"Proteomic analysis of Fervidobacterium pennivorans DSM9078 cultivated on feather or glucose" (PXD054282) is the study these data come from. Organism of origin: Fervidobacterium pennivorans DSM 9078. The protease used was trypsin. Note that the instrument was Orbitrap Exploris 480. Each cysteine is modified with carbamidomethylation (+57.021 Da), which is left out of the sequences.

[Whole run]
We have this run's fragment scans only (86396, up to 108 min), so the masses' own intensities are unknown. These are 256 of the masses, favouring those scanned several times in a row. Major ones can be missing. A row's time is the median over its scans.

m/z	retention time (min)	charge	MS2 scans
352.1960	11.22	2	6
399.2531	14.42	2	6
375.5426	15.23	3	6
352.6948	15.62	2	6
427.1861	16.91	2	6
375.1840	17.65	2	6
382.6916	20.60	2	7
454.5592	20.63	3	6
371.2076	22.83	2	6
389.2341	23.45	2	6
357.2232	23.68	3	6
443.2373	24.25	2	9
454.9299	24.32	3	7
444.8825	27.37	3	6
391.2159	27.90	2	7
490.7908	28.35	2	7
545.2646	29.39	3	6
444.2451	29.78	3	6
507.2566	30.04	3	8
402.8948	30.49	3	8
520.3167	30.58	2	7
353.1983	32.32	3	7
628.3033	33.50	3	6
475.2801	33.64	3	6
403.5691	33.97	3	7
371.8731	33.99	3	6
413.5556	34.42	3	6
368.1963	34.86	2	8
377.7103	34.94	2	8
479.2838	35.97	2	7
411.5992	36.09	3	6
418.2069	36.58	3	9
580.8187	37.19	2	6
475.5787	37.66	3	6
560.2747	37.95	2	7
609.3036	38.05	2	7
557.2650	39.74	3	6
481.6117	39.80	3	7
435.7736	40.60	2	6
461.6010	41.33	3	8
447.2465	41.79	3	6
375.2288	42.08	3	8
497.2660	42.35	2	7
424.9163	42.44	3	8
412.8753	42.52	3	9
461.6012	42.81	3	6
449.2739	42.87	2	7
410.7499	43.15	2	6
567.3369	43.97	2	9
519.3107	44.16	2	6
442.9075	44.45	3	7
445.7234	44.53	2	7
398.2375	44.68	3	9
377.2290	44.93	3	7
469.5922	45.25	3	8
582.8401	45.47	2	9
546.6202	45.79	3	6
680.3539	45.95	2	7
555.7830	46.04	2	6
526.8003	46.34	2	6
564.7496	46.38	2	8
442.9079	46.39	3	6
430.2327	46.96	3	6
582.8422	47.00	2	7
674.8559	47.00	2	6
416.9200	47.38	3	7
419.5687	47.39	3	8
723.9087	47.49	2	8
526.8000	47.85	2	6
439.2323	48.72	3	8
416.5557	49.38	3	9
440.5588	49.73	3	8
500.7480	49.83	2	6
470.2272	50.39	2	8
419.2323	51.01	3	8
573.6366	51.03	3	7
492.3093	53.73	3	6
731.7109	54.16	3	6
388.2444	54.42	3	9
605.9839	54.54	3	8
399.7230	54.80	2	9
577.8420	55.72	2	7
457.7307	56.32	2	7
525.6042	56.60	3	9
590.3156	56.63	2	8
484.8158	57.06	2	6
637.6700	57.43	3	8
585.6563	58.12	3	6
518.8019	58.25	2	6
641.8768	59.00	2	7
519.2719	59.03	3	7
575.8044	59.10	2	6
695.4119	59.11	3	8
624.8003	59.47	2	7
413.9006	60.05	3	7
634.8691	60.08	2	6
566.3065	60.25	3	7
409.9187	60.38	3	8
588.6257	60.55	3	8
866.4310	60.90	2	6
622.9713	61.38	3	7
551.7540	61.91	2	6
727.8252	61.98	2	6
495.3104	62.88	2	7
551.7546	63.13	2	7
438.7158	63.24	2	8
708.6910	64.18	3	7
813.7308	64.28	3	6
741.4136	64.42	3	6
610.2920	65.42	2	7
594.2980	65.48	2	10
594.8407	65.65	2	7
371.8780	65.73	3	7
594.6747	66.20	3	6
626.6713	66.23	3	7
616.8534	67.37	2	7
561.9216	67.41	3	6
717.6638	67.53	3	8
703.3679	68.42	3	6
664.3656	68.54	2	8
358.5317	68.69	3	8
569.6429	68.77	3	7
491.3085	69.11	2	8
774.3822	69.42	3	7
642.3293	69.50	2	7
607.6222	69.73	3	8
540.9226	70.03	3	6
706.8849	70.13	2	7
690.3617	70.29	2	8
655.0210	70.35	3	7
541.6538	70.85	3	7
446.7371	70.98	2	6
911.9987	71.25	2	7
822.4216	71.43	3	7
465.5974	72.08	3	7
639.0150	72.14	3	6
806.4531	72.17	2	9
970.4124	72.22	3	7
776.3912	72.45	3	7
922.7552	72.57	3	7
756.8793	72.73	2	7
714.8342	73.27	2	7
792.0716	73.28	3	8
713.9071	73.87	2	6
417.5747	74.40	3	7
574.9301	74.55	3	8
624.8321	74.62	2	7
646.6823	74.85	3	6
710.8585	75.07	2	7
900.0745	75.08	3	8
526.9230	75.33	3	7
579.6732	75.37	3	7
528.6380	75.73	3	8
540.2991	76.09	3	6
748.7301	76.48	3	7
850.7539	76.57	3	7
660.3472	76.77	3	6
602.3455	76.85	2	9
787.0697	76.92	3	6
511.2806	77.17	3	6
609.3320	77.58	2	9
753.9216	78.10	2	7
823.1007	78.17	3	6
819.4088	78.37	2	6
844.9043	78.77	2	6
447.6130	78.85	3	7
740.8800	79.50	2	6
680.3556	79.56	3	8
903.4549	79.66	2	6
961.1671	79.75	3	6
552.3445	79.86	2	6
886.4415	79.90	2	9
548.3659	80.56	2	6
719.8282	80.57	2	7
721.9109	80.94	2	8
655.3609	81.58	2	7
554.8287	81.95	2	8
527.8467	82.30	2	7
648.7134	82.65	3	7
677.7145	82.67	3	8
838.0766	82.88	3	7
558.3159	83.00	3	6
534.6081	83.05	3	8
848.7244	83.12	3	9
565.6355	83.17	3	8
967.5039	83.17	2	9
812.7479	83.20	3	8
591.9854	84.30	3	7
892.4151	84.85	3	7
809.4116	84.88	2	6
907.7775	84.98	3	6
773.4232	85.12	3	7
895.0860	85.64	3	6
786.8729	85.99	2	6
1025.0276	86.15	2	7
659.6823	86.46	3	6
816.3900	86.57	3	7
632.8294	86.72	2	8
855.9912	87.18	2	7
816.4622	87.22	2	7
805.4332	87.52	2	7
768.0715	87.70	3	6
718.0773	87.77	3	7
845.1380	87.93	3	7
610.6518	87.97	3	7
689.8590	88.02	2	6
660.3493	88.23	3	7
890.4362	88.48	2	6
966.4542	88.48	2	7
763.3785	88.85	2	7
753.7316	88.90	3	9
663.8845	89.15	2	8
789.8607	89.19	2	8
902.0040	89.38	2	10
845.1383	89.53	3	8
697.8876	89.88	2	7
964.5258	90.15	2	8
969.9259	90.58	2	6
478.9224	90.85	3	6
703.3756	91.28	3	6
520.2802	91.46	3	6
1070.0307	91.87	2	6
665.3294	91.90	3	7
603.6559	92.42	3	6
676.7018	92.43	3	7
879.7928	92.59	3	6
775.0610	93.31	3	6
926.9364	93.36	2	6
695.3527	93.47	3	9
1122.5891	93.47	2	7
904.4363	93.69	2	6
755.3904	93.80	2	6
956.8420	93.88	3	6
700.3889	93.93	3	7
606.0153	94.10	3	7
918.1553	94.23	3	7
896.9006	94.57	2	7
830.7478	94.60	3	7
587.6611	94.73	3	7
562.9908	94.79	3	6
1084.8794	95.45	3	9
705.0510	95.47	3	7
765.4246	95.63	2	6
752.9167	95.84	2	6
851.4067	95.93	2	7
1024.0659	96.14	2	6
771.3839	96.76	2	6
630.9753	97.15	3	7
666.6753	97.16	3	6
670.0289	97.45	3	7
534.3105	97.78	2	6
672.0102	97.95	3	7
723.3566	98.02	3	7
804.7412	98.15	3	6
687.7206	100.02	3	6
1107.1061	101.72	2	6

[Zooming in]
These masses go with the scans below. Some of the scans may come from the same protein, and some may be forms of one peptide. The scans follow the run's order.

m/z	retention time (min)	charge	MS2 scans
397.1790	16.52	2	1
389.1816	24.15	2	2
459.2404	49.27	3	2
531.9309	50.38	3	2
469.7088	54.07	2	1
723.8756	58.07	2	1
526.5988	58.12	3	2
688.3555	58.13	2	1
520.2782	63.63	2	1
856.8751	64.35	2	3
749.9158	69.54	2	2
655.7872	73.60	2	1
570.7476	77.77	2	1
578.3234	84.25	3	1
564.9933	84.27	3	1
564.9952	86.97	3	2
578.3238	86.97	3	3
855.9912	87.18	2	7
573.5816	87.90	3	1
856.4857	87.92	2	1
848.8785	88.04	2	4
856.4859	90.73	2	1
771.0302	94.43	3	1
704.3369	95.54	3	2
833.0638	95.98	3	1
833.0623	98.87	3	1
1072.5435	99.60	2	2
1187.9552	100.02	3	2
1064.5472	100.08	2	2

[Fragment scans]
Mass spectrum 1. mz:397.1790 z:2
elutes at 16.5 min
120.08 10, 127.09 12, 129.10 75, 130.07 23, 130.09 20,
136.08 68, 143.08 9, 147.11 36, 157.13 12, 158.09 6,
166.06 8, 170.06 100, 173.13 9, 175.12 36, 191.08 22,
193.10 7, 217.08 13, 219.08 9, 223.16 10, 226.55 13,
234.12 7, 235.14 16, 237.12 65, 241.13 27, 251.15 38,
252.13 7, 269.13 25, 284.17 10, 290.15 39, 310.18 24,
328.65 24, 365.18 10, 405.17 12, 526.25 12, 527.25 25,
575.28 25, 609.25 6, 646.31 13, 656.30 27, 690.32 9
Ion assignments: 175.12 y1+, 290.15 y2+, 405.17 y3+, 575.28 y5+, 646.31 y6+, 219.08 b2+, 158.09 y1-NH3+, 191.08 a2+, 365.18 parent-CH4SO++
Putative peptide: M(+15.99)AGLDDR
Confidence in the match: firm

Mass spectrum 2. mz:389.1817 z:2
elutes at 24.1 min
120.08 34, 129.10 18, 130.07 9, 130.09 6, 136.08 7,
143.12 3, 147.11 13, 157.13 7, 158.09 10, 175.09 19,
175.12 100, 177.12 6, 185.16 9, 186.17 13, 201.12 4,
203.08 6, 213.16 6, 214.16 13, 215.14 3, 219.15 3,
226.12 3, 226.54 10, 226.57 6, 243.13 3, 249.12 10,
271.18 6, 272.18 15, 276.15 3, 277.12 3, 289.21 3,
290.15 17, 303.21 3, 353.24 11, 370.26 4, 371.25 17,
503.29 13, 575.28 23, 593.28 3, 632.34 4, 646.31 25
Relative to scan 1, this peptide measures about 15.99 Da lighter. Shared peaks include that scan's y1+, y2+, y5+ and y6+. Shifted by that mass: scan 1's b2+ to 203.08.
Ion assignments: 175.12 y1+, 290.15 y2+, 575.28 y5+, 646.31 y6+, 203.08 b2+, 158.09 y1-NH3+, 175.09 a2+
Putative peptide: MAGLDDR
Confidence in the match: good

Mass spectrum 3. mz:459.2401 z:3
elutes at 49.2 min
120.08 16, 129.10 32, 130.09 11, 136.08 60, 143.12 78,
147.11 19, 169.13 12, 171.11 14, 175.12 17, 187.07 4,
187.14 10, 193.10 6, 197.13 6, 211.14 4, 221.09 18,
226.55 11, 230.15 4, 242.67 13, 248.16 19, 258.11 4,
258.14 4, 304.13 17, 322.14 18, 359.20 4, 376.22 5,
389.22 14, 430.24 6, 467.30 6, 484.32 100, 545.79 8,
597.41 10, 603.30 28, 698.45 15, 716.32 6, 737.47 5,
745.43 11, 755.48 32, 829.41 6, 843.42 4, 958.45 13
Ion assignments: 147.11 y1+, 248.16 y2+, 545.79 y9++, 603.30 y10++, 171.11 b2+, 129.10 y1-H2O+, 130.09 y1-NH3+, 230.15 y2-H2O+, 359.20 y3-H2O+, 143.12 a2+, 258.14 a3+
Putative peptide: GLDDRLSELETK
Confidence in the match: good

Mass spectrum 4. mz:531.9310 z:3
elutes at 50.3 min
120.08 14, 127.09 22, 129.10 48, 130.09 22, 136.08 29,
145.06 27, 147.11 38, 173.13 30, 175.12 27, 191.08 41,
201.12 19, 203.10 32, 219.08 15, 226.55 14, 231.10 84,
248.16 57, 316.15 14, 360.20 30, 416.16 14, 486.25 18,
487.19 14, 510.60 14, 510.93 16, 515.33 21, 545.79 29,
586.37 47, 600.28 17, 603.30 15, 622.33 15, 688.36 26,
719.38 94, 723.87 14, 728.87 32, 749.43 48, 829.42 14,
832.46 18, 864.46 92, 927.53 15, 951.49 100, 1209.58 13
Compared with scan 3, this peptide measures about 218.07 Da heavier. Shared peaks include scan 3's y1+, y2+, y9++ and y10++.
Ion assignments: 147.11 y1+, 248.16 y2+, 545.79 y9++, 603.30 y10++, 688.36 y12++, 723.87 y13++, 219.08 b2+, 129.10 y1-H2O+, 130.09 y1-NH3+, 191.08 a2+, 510.60 parent-CH4SO+++, 510.93 parent-CH4SO+++ isotope
Putative peptide: M(+15.99)AGLDDRLSELETK
Confidence in the match: good

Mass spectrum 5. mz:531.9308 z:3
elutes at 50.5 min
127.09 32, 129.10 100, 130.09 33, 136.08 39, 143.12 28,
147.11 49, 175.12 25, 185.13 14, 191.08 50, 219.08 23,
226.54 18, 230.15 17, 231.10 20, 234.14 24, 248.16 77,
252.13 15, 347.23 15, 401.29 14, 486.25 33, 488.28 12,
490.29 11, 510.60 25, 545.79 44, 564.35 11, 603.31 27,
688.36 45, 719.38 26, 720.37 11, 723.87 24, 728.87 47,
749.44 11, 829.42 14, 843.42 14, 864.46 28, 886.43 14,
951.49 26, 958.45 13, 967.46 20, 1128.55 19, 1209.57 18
The same precursor as scan 4 and at about the same time. Shared peaks include that scan's b2+, y1+, y2+, y9++, y10++, y12++ and y13++.
Ion assignments: 147.11 y1+, 248.16 y2+, 490.29 y4+, 488.28 y8++, 545.79 y9++, 603.31 y10++, 688.36 y12++, 723.87 y13++, 219.08 b2+, 129.10 y1-H2O+, 130.09 y1-NH3+, 230.15 y2-H2O+, 191.08 a2+, 510.60 parent-CH4SO+++
Putative peptide: M(+15.99)AGLDDRLSELETK
Confidence in the match: firm

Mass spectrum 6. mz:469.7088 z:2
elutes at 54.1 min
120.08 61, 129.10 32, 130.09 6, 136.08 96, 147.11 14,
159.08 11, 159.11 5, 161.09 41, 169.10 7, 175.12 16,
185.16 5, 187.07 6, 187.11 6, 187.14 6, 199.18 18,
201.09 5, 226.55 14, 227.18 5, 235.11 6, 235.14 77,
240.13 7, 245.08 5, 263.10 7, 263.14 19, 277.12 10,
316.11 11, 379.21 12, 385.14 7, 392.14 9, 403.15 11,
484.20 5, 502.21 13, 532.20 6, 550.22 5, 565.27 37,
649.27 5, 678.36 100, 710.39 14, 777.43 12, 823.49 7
Ion assignments: 161.09 y2+, 187.11 b2+, 502.21 b5+, 649.27 b6+, 169.10 b2-H2O+, 240.13 b3-H2O+, 484.20 b5-H2O+, 159.11 a2+, 316.11 int AED, 392.14 int EDF, 403.15 int SAED, 120.08 imm. F
Putative peptide: VSAEDFEAA
Confidence in the match: fair

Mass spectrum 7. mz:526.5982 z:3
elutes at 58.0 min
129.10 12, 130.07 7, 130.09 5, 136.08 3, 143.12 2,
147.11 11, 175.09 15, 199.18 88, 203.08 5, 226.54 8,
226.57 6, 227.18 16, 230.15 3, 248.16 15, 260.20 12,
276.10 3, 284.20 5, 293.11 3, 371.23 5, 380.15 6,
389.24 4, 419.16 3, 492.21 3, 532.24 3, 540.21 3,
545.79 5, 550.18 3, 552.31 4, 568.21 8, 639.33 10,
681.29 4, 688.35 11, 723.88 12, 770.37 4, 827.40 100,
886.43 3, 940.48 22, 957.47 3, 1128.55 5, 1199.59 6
Relative to scan 5, the neutral mass is about 16.00 Da lighter. The peaks in common include that scan's y1+, y2+, y9++, y12++ and y13++. Shifted by that mass: that scan's b2+ to 203.08.
Ion assignments: 147.11 y1+, 248.16 y2+, 545.79 y9++, 688.35 y12++, 723.88 y13++, 203.08 b2+, 129.10 y1-H2O+, 130.09 y1-NH3+, 230.15 y2-H2O+, 175.09 a2+
Putative peptide: MAGLDDRLSELETK
Confidence in the match: good

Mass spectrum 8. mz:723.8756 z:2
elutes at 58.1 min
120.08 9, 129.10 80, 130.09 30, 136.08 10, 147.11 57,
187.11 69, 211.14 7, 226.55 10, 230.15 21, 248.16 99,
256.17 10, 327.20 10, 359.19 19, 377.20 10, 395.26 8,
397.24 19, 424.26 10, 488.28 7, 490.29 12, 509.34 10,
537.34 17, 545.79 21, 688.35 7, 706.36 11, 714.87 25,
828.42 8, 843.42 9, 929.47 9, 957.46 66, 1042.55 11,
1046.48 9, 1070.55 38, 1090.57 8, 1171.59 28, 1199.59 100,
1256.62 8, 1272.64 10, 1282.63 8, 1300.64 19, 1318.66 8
Relative to scan 3, this peptide measures about 71.04 Da heavier. Shared peaks include that scan's y1+, y2+ and y9++.
Ion assignments: 147.11 y1+, 248.16 y2+, 377.20 y3+, 490.29 y4+, 706.36 y6+, 488.28 y8++, 1090.57 y9+, 545.79 y9++, 688.35 y12++, 828.42 b8+, 957.46 b9+, 1070.55 b10+, 1199.59 b11+, 1300.64 b12+, 129.10 y1-H2O+, 130.09 y1-NH3+, 230.15 y2-H2O+, 359.19 y3-H2O+, 1282.63 b12-H2O+, 929.47 a9+, 1042.55 a10+, 1171.59 a11+, 1272.64 a12+, 714.87 parent-H2O++
Putative peptide: AGLDDRLSELETK
Confidence in the match: firm

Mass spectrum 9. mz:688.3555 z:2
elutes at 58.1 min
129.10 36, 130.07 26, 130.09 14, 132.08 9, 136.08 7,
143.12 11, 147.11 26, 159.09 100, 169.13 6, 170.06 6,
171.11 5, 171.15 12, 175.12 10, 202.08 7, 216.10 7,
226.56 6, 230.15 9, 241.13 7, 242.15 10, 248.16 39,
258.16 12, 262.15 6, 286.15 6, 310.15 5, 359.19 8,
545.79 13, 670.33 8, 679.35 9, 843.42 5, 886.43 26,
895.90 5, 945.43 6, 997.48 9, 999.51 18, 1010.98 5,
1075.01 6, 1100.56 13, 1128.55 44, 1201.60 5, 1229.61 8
The same neutral mass as scan 3, in a different charge state, but 9 min later. Shared peaks include scan 3's b2+, y1+, y2+ and y9++.
Ion assignments: 147.11 y1+, 248.16 y2+, 545.79 y9++, 171.11 b2+, 886.43 b8+, 999.51 b9+, 1128.55 b10+, 1229.61 b11+, 129.10 y1-H2O+, 130.09 y1-NH3+, 230.15 y2-H2O+, 359.19 y3-H2O+, 143.12 a2+, 1100.56 a10+, 1201.60 a11+, 679.35 parent-H2O++
Putative peptide: GLDDRLSELETK
Confidence in the match: firm

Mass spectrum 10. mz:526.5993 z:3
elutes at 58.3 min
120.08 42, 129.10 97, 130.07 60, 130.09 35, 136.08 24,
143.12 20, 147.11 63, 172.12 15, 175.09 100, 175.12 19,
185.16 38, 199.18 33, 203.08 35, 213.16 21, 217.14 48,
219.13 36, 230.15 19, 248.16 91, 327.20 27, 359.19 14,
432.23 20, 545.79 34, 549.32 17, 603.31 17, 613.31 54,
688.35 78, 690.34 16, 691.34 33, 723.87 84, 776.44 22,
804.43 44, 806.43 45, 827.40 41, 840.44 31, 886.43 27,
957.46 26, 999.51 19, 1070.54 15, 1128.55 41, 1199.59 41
Same precursor as scan 7 and at about the same time. The peaks in common include scan 7's b2+, y1+, y2+, y9++, y12++ and y13++.
Ion assignments: 147.11 y1+, 248.16 y2+, 545.79 y9++, 603.31 y10++, 688.35 y12++, 723.87 y13++, 203.08 b2+, 129.10 y1-H2O+, 130.09 y1-NH3+, 230.15 y2-H2O+, 359.19 y3-H2O+, 175.09 a2+
Putative peptide: MAGLDDRLSELETK
Confidence in the match: good

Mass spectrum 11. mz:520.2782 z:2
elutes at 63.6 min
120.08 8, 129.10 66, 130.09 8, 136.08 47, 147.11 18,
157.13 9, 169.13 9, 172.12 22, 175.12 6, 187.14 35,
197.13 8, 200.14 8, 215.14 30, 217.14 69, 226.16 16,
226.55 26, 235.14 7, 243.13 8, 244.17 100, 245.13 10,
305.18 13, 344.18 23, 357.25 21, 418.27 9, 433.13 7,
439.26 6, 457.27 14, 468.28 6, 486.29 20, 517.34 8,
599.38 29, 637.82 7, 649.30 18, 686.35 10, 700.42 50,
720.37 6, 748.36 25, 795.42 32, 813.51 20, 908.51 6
Ion assignments: 147.11 y1+, 305.18 y3+, 418.27 y4+, 517.34 y5+, 795.42 y7+, 908.51 y8+, 245.13 b2+, 129.10 y1-H2O+, 130.09 y1-NH3+, 217.14 a2+, 136.08 imm. Y
Putative peptide: MIYDVLGTK
Confidence in the match: firm

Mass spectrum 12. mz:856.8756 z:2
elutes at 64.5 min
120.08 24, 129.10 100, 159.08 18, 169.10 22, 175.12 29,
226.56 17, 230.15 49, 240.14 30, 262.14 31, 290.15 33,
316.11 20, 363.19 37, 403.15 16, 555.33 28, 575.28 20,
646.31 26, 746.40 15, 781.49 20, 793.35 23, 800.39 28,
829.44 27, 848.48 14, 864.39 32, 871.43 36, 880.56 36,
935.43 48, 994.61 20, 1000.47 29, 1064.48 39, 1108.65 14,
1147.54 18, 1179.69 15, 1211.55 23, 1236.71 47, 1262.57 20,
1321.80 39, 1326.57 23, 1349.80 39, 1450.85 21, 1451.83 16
Relative to scan 1, the neutral mass is about 919.39 Da heavier. Recurring here: that scan's y1+, y2+, y5+ and y6+.
Ion assignments: 175.12 y1+, 290.15 y2+, 575.28 y5+, 646.31 y6+, 793.35 y7+, 864.39 y8+, 935.43 y9+, 1064.48 y10+, 1211.55 y11+, 1326.57 y12+, 800.39 y8-CH4SO+, 871.43 y9-CH4SO+, 1000.47 y10-CH4SO+, 1147.54 y11-CH4SO+, 1262.57 y12-CH4SO+, 169.10 b2-H2O+, 240.14 b3-H2O+, 230.15 a3+, 316.11 int AED, 403.15 int SAED, 120.08 imm. F
Putative peptide: VSAEDFEAAM(+15.99)AGLDDR
Confidence in the match: firm

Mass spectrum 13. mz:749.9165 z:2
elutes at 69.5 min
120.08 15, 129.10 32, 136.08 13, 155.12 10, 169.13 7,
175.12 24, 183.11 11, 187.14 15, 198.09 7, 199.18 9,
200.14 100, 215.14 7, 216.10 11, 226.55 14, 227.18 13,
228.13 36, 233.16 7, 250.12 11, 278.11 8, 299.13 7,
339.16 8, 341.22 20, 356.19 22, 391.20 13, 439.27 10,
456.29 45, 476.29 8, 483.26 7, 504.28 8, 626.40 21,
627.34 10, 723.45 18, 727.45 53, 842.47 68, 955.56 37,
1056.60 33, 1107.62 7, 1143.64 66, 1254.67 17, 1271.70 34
Ion assignments: 175.12 y1+, 456.29 y4+, 626.40 y6+, 727.45 y7+, 842.47 y8+, 955.56 y9+, 1056.60 y10+, 1143.64 y11+, 1271.70 y12+, 228.13 b2+, 356.19 b3+, 439.27 y4-NH3+, 1254.67 y12-NH3+, 339.16 b3-NH3+, 200.14 a2+, 187.14 int TI-CO, 198.09 int QS-H2O, 215.14 int TI, 216.10 int QS
Putative peptide: NIQSTIDTGLPAIR
Confidence in the match: tentative
Competing matches: NIQSTIDTGLPALR (tentative)

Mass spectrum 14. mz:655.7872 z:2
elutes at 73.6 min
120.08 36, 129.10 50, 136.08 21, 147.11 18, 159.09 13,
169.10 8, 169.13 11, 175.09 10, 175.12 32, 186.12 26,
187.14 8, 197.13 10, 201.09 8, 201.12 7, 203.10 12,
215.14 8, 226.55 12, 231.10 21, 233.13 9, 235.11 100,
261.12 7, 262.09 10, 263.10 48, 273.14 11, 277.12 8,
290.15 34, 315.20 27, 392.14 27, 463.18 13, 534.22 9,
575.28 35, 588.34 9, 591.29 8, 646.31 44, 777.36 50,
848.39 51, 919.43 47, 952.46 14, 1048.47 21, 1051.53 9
Compared with scan 2, this peptide measures about 533.21 Da heavier. Recurring here: that scan's y1+, y2+, y5+ and y6+.
Ion assignments: 175.12 y1+, 290.15 y2+, 575.28 y5+, 646.31 y6+, 777.36 y7+, 848.39 y8+, 919.43 y9+, 1048.47 y10+, 263.10 b2+, 392.14 b3+, 463.18 b4+, 534.22 b5+, 235.11 a2+, 201.09 int EA, 277.12 int FE, 120.08 imm. F
Putative peptide: DFEAAMAGLDDR
Confidence in the match: firm

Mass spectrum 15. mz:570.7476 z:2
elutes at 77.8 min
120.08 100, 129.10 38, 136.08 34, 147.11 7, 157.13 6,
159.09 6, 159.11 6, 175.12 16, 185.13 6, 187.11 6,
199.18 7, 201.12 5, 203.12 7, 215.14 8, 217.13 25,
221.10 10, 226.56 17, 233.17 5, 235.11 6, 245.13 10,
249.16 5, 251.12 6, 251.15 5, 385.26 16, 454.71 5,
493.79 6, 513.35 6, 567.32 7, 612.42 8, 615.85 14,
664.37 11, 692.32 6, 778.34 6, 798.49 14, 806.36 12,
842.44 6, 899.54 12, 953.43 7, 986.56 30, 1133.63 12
Ion assignments: 221.10 y2+, 187.11 b2+, 778.34 b7+, 159.11 a2+, 120.08 imm. F
Putative peptide: VSAEDFEAAMA
Confidence in the match: tentative

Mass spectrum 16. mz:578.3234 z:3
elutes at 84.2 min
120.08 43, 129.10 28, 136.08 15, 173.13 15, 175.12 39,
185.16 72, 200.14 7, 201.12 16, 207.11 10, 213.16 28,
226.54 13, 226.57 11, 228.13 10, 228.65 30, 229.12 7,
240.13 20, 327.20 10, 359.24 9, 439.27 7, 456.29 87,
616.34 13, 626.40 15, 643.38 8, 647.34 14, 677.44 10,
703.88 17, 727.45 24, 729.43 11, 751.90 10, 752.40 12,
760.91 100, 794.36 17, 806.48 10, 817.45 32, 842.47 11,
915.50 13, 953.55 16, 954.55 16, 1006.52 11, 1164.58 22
Ion assignments: 175.12 y1+, 359.24 y3+, 456.29 y4+, 228.65 y4++, 626.40 y6+, 727.45 y7+, 647.34 y12++, 703.88 y13++, 760.91 y14++, 817.45 y15++, 213.16 b2+, 327.20 b3+, 1006.52 b9+, 1164.58 b11+, 439.27 y4-NH3+, 751.90 y14-H2O++, 752.40 y14-NH3++, 185.16 a2+, 200.14 int LN-CO, 228.13 int LN
Putative peptide: VLNIQSTIDTGLPAIR plus a sodium ion in place of a proton (+21.982 Da), site not determined
Confidence in the match: tentative
Competing matches: VLNIQSTIDTGLPALR, carrying a sodium ion in place of a proton (+21.982 Da) at an undetermined site (tentative)

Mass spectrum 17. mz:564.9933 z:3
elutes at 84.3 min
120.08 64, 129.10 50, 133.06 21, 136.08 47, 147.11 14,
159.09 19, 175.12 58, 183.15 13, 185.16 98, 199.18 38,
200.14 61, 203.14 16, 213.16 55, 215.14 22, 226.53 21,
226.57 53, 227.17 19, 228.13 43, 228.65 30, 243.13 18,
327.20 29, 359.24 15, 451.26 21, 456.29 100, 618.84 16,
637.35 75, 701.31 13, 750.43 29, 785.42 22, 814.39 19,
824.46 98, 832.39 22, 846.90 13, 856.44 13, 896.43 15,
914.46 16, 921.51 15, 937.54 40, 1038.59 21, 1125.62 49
Ion assignments: 175.12 y1+, 359.24 y3+, 456.29 y4+, 228.65 y4++, 824.46 y8+, 937.54 y9+, 1038.59 y10+, 1125.62 y11+, 213.16 b2+, 327.20 b3+, 618.84 y12-NH3++, 185.16 a2+, 200.14 int LN-CO, 215.14 int TI, 228.13 int LN
Putative peptide: VLNIQSTIDT(-18.01)GLPAIR
Confidence in the match: speculative
Competing matches: VLNIQSTID(-18.01)TGLPAIR (speculative); VLNIQSTID(-18.01)TGLPALR (speculative)

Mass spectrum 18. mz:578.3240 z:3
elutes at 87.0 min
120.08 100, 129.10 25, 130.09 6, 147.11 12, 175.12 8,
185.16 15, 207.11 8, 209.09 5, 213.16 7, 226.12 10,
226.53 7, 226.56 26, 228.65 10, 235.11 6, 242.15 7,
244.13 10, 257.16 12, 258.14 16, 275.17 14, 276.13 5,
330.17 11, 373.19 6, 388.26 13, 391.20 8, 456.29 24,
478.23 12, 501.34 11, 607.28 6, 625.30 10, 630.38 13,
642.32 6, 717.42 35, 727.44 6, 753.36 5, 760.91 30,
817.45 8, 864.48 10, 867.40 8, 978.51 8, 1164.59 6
Ion assignments: 175.12 y1+, 456.29 y4+, 228.65 y4++, 727.44 y7+, 760.91 y14++, 817.45 y15++, 213.16 b2+, 1164.59 b11+, 185.16 a2+
Putative peptide: VLNIQSTIDTGLPAIR with a sodium ion in place of a proton (+21.982 Da); the site is not settled
Confidence in the match: speculative
Competing matches: VLNIQSTIDTGLPALR plus a sodium ion in place of a proton (+21.982 Da), site not determined (speculative)

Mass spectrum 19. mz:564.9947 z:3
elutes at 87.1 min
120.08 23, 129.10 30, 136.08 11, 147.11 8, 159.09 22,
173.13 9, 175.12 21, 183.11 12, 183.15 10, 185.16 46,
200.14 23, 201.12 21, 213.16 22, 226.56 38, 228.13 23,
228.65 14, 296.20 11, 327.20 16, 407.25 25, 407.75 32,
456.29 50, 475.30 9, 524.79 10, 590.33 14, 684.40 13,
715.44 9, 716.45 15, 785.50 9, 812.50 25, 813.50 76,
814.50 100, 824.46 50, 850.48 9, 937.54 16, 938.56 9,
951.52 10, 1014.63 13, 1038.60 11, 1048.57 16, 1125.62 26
Ion assignments: 175.12 y1+, 456.29 y4+, 228.65 y4++, 824.46 y8+, 937.54 y9+, 1038.60 y10+, 1125.62 y11+, 213.16 b2+, 327.20 b3+, 185.16 a2+
Putative peptide: VLNIQSTIDT(-18.01)GLPAIR
Confidence in the match: speculative
Competing matches: VLNIQSTID(-18.01)TGLPAIR (speculative); VLNIQSTID(-18.01)TGLPALR (speculative)

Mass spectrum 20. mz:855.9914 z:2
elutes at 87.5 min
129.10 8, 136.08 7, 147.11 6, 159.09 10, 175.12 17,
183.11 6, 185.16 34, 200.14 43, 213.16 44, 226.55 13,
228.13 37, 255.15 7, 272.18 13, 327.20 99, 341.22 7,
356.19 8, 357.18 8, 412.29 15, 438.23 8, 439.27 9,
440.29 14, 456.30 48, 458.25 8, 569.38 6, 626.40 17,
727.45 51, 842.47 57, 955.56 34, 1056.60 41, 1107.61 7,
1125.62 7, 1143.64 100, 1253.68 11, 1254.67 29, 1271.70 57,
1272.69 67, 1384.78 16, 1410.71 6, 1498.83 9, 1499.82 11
Ion assignments: 175.12 y1+, 456.30 y4+, 569.38 y5+, 626.40 y6+, 727.45 y7+, 842.47 y8+, 955.56 y9+, 1056.60 y10+, 1143.64 y11+, 1271.70 y12+, 1384.78 y13+, 1498.83 y14+, 213.16 b2+, 327.20 b3+, 440.29 b4+, 439.27 y4-NH3+, 1125.62 y11-H2O+, 1253.68 y12-H2O+, 1254.67 y12-NH3+, 185.16 a2+, 412.29 a4+, 200.14 int LN-CO, 228.13 int LN, 341.22 int LNI, 356.19 int NIQ, 1272.69 y12+ isotope, 1499.82 y14+ isotope
Putative peptide: VLNIQSTIDTGLPAIR
Confidence in the match: tentative
Competing matches: VLNIQSTIDTGLPALR (tentative)

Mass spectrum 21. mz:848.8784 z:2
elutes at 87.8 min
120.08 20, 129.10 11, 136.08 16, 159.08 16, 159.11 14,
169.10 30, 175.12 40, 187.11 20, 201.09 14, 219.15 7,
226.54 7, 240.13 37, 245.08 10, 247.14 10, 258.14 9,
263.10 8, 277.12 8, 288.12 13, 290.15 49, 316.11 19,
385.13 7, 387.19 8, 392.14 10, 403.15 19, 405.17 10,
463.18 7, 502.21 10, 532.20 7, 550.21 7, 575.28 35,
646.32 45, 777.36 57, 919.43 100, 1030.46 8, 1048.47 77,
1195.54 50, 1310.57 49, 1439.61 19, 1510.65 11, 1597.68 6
Compared with scan 12, the neutral mass is about 15.99 Da lighter. The peaks in common include scan 12's y1+, y2+, y5+ and y6+. Moved by the same mass: scan 12's y7+ to 777.36, y9+ to 919.43, y10+ to 1048.47, y11+ to 1195.54, y12+ to 1310.57.
Ion assignments: 175.12 y1+, 290.15 y2+, 405.17 y3+, 575.28 y5+, 646.32 y6+, 777.36 y7+, 919.43 y9+, 1048.47 y10+, 1195.54 y11+, 1310.57 y12+, 1439.61 y13+, 1510.65 y14+, 1597.68 y15+, 187.11 b2+, 258.14 b3+, 387.19 b4+, 502.21 b5+, 1030.46 y10-H2O+, 169.10 b2-H2O+, 240.13 b3-H2O+, 159.11 a2+, 159.08 int SA, 201.09 int AE, 245.08 int ED, 263.10 int DF, 277.12 int FE, 288.12 int SAE, 316.11 int AED, 392.14 int EDF, 403.15 int SAED, 463.18 int AEDF, 120.08 imm. F
Putative peptide: VSAEDFEAAMAGLDDR
Confidence in the match: firm

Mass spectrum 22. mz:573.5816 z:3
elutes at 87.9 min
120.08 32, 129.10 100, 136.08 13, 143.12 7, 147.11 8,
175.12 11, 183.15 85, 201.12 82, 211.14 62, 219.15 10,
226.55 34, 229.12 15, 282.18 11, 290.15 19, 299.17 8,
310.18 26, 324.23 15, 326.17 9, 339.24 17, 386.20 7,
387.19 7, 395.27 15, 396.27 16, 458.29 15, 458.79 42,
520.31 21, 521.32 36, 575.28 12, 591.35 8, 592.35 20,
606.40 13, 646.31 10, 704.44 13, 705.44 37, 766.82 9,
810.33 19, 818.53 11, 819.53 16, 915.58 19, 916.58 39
Ion assignments: 175.12 y1+, 290.15 y2+, 575.28 y5+, 646.31 y6+, 766.82 y14++, 810.33 y15++, 387.19 b4+, 120.08 imm. F
Putative peptide: VSAEDFEAAMAGLDDR, carrying a sodium ion in place of a proton (+21.982 Da) at an undetermined site
Confidence in the match: tentative

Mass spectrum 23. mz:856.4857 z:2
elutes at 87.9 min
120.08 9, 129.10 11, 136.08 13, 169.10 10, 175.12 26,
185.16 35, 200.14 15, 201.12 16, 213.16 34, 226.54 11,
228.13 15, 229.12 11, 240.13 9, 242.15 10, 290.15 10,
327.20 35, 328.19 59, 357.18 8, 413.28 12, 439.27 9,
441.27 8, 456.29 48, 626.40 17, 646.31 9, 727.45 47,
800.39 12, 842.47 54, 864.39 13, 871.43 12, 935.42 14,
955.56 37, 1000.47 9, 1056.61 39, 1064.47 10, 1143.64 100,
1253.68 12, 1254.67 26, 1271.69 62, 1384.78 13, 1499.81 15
Ion assignments: 175.12 y1+, 456.29 y4+, 626.40 y6+, 727.45 y7+, 842.47 y8+, 955.56 y9+, 1056.61 y10+, 1143.64 y11+, 1271.69 y12+, 1384.78 y13+, 1499.81 y14+, 213.16 b2+, 328.19 b3+, 441.27 b4+, 439.27 y4-NH3+, 1253.68 y12-H2O+, 1254.67 y12-NH3+, 185.16 a2+, 413.28 a4+, 169.10 int PA, 201.12 int LN(+0.98)-CO, 229.12 int LN(+0.98), 242.15 int IQ, 357.18 int N(+0.98)IQ
Putative peptide: VLN(+0.98)IQSTIDTGLPAIR
Confidence in the match: tentative
Competing matches: VLN(+0.98)IQSTIDTGLPALR (tentative)

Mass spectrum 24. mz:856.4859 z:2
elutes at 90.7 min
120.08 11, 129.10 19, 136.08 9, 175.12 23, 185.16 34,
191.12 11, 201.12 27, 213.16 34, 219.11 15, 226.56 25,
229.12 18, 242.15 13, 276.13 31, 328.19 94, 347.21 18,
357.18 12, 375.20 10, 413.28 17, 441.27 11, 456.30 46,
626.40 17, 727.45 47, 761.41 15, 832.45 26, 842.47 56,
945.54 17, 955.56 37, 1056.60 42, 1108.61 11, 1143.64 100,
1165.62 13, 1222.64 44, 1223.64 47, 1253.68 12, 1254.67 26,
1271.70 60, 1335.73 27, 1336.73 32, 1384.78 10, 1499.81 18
Ion assignments: 175.12 y1+, 456.30 y4+, 626.40 y6+, 727.45 y7+, 842.47 y8+, 955.56 y9+, 1056.60 y10+, 1143.64 y11+, 1271.70 y12+, 1384.78 y13+, 1499.81 y14+, 213.16 b2+, 328.19 b3+, 441.27 b4+, 1253.68 y12-H2O+, 1254.67 y12-NH3+, 1335.73 b13-H2O+, 185.16 a2+, 413.28 a4+, 201.12 int LN(+0.98)-CO, 229.12 int LN(+0.98), 242.15 int IQ, 357.18 int N(+0.98)IQ, 1336.73 b13-H2O+ isotope
Putative peptide: VLN(+0.98)IQSTIDTGLPAIR
Confidence in the match: tentative
Competing matches: VLN(+0.98)IQSTIDTGLPALR (tentative)

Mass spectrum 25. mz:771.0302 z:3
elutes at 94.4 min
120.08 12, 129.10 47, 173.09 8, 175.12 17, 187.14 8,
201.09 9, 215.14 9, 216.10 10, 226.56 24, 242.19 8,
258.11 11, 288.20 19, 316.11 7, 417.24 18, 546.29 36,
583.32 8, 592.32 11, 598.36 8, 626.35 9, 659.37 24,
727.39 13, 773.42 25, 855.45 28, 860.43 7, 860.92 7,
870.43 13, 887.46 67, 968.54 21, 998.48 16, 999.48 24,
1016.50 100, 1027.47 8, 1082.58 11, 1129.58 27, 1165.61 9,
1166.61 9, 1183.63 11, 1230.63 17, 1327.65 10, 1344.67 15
Ion assignments: 860.43 y16++, 998.48 y18++, 201.09 b2+, 316.11 b3+, 129.10 y1-H2O+, 173.09 a2+, 120.08 imm. F
Putative peptide: AEDFEAAMAGLDDRLSELETK
Confidence in the match: tentative

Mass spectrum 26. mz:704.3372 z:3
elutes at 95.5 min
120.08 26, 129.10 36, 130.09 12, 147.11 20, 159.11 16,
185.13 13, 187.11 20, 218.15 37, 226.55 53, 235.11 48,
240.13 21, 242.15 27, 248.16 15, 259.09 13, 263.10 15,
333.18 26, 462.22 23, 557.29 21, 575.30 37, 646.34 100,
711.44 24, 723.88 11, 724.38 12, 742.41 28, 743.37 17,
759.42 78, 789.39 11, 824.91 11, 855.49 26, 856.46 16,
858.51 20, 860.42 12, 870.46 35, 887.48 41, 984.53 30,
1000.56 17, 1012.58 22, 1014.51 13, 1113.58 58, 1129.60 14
Relative to scan 10, this peptide measures about 533.21 Da heavier. Shared peaks include scan 10's y1+, y2+ and y13++.
Ion assignments: 147.11 y1+, 248.16 y2+, 723.88 y13++, 789.39 y14++, 824.91 y15++, 860.42 y16++, 263.10 b2+, 129.10 y1-H2O+, 130.09 y1-NH3+, 235.11 a2+, 120.08 imm. F, 724.38 y13++ isotope
Putative peptide: DFEAAMAGLDDRLSELETK
Confidence in the match: good

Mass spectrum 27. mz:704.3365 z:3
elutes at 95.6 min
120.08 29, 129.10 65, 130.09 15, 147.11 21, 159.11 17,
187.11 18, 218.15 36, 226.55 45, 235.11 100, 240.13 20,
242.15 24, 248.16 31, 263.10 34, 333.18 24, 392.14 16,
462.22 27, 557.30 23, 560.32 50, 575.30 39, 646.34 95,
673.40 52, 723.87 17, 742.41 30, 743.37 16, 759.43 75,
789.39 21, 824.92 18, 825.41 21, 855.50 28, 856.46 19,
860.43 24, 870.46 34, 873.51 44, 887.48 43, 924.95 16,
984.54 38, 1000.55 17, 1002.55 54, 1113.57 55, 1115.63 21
Same precursor as scan 26 and at about the same time. Shared peaks include scan 26's b2+, y1+, y2+, y13++, y14++, y15++ and y16++.
Ion assignments: 147.11 y1+, 248.16 y2+, 723.87 y13++, 789.39 y14++, 824.92 y15++, 860.43 y16++, 924.95 y17++, 263.10 b2+, 392.14 b3+, 129.10 y1-H2O+, 130.09 y1-NH3+, 235.11 a2+, 242.15 int AGL, 120.08 imm. F, 825.41 y15++ isotope
Putative peptide: DFEAAMAGLDDRLSELETK
Confidence in the match: good

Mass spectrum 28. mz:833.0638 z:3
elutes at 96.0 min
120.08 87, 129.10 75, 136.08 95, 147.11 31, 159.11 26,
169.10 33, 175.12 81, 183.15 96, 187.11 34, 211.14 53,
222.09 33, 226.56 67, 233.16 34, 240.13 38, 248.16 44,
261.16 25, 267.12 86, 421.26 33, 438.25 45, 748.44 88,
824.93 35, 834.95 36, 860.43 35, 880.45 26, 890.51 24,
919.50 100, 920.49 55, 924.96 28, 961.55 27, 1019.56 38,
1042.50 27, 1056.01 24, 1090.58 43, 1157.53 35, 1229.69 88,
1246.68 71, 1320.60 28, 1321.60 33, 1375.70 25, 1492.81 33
Relative to scan 26, this peptide measures about 386.18 Da heavier. Shared peaks include scan 26's y1+, y2+, y15++ and y16++.
Ion assignments: 147.11 y1+, 248.16 y2+, 1090.58 y9+, 1375.70 y12+, 824.93 y15++, 860.43 y16++, 924.96 y17++, 1056.01 y19++, 187.11 b2+, 129.10 y1-H2O+, 169.10 b2-H2O+, 240.13 b3-H2O+, 159.11 a2+, 120.08 imm. F
Putative peptide: VSAEDFEAAMAGLDDRLSELETK
Confidence in the match: good

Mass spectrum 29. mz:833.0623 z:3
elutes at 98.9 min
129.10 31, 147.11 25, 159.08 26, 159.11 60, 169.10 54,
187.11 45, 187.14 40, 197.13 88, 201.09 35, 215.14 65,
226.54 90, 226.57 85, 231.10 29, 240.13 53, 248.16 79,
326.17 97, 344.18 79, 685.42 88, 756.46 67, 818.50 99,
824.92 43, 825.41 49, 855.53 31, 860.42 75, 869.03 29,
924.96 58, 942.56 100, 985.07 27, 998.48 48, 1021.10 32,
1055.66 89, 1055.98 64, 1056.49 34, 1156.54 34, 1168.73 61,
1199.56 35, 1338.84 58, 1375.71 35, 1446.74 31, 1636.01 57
Same precursor as scan 28, but 3 min later. Shared peaks include scan 28's b2+, y1+, y2+, y12+, y15++, y16++ and y17++.
Ion assignments: 147.11 y1+, 248.16 y2+, 1375.71 y12+, 1446.74 y13+, 824.92 y15++, 860.42 y16++, 924.96 y17++, 998.48 y18++, 1199.56 y22++, 187.11 b2+, 129.10 y1-H2O+, 169.10 b2-H2O+, 240.13 b3-H2O+, 159.11 a2+, 326.17 int LET-H2O, 344.18 int LET, 825.41 y15++ isotope
Putative peptide: VSAEDFEAAMAGLDDRLSELETK
Confidence in the match: good

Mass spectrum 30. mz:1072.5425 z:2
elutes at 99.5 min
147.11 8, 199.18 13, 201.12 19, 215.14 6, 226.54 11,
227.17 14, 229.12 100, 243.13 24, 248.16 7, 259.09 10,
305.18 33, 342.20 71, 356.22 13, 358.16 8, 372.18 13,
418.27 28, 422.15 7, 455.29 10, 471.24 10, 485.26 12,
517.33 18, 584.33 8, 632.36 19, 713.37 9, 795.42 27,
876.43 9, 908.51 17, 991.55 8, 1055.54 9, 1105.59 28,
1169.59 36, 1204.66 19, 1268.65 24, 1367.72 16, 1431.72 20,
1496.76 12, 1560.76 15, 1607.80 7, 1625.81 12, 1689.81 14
Relative to scan 11, this peptide measures about 1104.53 Da heavier. Recurring here: that scan's y1+, y3+, y4+, y5+, y7+ and y8+.
Ion assignments: 147.11 y1+, 248.16 y2+, 305.18 y3+, 418.27 y4+, 517.33 y5+, 632.36 y6+, 795.42 y7+, 908.51 y8+, 1055.54 y9+, 1169.59 y10+, 1268.65 y11+, 1431.72 y12+, 1560.76 y13+, 1689.81 y14+, 229.12 b2+, 342.20 b3+, 455.29 b4+, 584.33 b5+, 713.37 b6+, 876.43 b7+, 991.55 y9-CH4SO+, 1105.59 y10-CH4SO+, 1204.66 y11-CH4SO+, 1367.72 y12-CH4SO+, 1496.76 y13-CH4SO+, 1625.81 y14-CH4SO+, 201.12 a2+, 199.18 int LL-CO, 215.14 int EL-CO, 227.17 int LL, 243.13 int EL, 259.09 int EE, 356.22 int ELL, 372.18 int LEE, 422.15 int EEY, 485.26 int ELLE
Putative peptide: VELLEEYVNM(+15.99)IYDVLGTK
Confidence in the match: firm

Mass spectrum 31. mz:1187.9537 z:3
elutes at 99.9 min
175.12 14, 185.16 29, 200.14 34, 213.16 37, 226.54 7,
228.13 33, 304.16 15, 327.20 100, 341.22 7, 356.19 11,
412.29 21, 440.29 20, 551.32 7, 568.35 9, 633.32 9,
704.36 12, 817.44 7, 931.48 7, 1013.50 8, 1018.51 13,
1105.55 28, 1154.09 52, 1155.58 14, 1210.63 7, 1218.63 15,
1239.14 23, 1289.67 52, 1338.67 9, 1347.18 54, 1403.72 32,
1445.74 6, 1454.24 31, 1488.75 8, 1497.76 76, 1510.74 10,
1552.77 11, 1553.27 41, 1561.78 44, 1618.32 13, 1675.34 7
Ion assignments: 175.12 y1+, 304.16 y2+, 633.32 y5+, 704.36 y6+, 817.44 y7+, 931.48 y8+, 1018.51 y9+, 1105.55 y10+, 1218.63 y11+, 1510.74 y13+, 1013.50 y17++, 1154.09 y20++, 1210.63 y21++, 1239.14 y22++, 1289.67 y23++, 1347.18 y24++, 1403.72 y25++, 1454.24 y26++, 1497.76 y27++, 1561.78 y28++, 1618.32 y29++, 1675.34 y30++, 213.16 b2+, 327.20 b3+, 440.29 b4+, 568.35 b5+, 1488.75 y27-H2O++, 1552.77 y28-H2O++, 1553.27 y28-NH3++, 551.32 b5-NH3+, 185.16 a2+, 412.29 a4+, 200.14 int LN-CO, 228.13 int LN, 341.22 int LNI, 356.19 int NIQ
Putative peptide: VLNIQSTIDTGLPAIRDMLYELSSNLASLEER
Confidence in the match: firm

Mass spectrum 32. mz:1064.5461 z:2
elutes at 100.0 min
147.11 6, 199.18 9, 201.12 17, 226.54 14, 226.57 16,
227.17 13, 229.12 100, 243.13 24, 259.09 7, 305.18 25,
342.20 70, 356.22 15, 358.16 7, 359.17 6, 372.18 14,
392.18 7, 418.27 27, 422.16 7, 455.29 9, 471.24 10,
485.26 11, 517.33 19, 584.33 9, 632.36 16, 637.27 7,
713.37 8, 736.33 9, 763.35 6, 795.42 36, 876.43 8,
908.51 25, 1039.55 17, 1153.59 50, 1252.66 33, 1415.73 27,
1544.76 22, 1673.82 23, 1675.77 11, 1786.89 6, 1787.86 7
Relative to scan 30, this peptide measures about 15.99 Da lighter. The peaks in common include scan 30's b7+, y1+, y3+, y4+, y5+, y6+, y7+ and y8+. Moved by the same mass: scan 30's y9+ to 1039.55, y10+ to 1153.59, y11+ to 1252.66, y12+ to 1415.73, y13+ to 1544.76.
Ion assignments: 147.11 y1+, 305.18 y3+, 418.27 y4+, 517.33 y5+, 632.36 y6+, 795.42 y7+, 908.51 y8+, 1039.55 y9+, 1153.59 y10+, 1252.66 y11+, 1415.73 y12+, 1544.76 y13+, 1673.82 y14+, 1786.89 y15+, 229.12 b2+, 342.20 b3+, 455.29 b4+, 584.33 b5+, 713.37 b6+, 876.43 b7+, 201.12 a2+, 199.18 int LL-CO, 227.17 int LL, 243.13 int EL, 259.09 int EE, 356.22 int ELL, 359.17 int NMI, 372.18 int LEE, 392.18 int EYV, 422.16 int EEY, 485.26 int ELLE
Putative peptide: VELLEEYVNMIYDVLGTK
Confidence in the match: firm

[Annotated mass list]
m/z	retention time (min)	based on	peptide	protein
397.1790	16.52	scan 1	M(+15.99)AGLDDR	S-layer protein (H9UEM9)
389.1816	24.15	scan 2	MAGLDDR	S-layer protein (H9UEM9)
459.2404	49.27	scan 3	GLDDRLSELETK	S-layer protein (H9UEM9)
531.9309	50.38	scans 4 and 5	M(+15.99)AGLDDRLSELETK	S-layer protein (H9UEM9)
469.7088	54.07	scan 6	VSAEDFEAA (uncertain)	S-layer protein (H9UEM9), if the peptide is right
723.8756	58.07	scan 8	AGLDDRLSELETK	S-layer protein (H9UEM9)
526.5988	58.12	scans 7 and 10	MAGLDDRLSELETK	S-layer protein (H9UEM9)
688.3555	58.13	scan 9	GLDDRLSELETK	S-layer protein (H9UEM9)
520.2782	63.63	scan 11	MIYDVLGTK	S-layer protein (H9UEM9)
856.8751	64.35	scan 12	VSAEDFEAAM(+15.99)AGLDDR	S-layer protein (H9UEM9)
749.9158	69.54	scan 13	NIQSTIDTGLPAIR (I or L uncertain)	S-layer protein (H9UEM9)
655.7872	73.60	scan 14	DFEAAMAGLDDR	S-layer protein (H9UEM9)
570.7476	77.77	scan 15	VSAEDFEAAMA (only a guess)	S-layer protein (H9UEM9), if the peptide is right
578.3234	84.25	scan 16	VLNIQSTIDTGLPAIR plus a sodium ion in place of a proton (+21.982 Da), site not determined (I or L uncertain)	S-layer protein (H9UEM9)
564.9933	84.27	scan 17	VLNIQSTIDT(-18.01)GLPAIR (site uncertain)	S-layer protein (H9UEM9)
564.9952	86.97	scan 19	VLNIQSTIDT(-18.01)GLPAIR (site uncertain)	S-layer protein (H9UEM9)
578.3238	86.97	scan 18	VLNIQSTIDTGLPAIR with a sodium ion in place of a proton (+21.982 Da) (unlocalised) (only a guess)	S-layer protein (H9UEM9), if the peptide is right
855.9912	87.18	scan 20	VLNIQSTIDTGLPAIR (I or L uncertain)	S-layer protein (H9UEM9)
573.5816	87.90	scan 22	VSAEDFEAAMAGLDDR plus a sodium ion in place of a proton (+21.982 Da), site not determined (only a guess)	S-layer protein (H9UEM9), if the peptide is right
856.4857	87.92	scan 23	VLN(+0.98)IQSTIDTGLPAIR (I or L uncertain)	S-layer protein (H9UEM9)
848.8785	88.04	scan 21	VSAEDFEAAMAGLDDR	S-layer protein (H9UEM9)
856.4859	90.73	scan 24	VLN(+0.98)IQSTIDTGLPAIR (I or L uncertain)	S-layer protein (H9UEM9)
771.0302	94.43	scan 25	AEDFEAAMAGLDDRLSELETK (uncertain)	S-layer protein (H9UEM9), if the peptide is right
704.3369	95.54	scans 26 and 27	DFEAAMAGLDDRLSELETK	S-layer protein (H9UEM9)
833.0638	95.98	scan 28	VSAEDFEAAMAGLDDRLSELETK	S-layer protein (H9UEM9)
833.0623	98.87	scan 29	VSAEDFEAAMAGLDDRLSELETK	S-layer protein (H9UEM9)
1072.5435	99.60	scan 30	VELLEEYVNM(+15.99)IYDVLGTK	S-layer protein (H9UEM9)
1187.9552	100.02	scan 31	VLNIQSTIDTGLPAIRDMLYELSSNLASLEER	S-layer protein (H9UEM9)
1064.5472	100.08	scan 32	VELLEEYVNMIYDVLGTK	S-layer protein (H9UEM9)

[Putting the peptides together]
- Scans 1, 2, 3, 4, 5, 7, 8, 9, 10, 11, 12, 13, 14, 16, 17, 19, 20, 21, 23, 24, 26, 27, 28, 29, 30, 31 and 32: 13 peptides of S-layer protein (Ferpe_1923, H9UEM9). These scans cover residues 264-336 of its 429 residues. Scans 6, 15, 18, 22 and 25 may belong here too.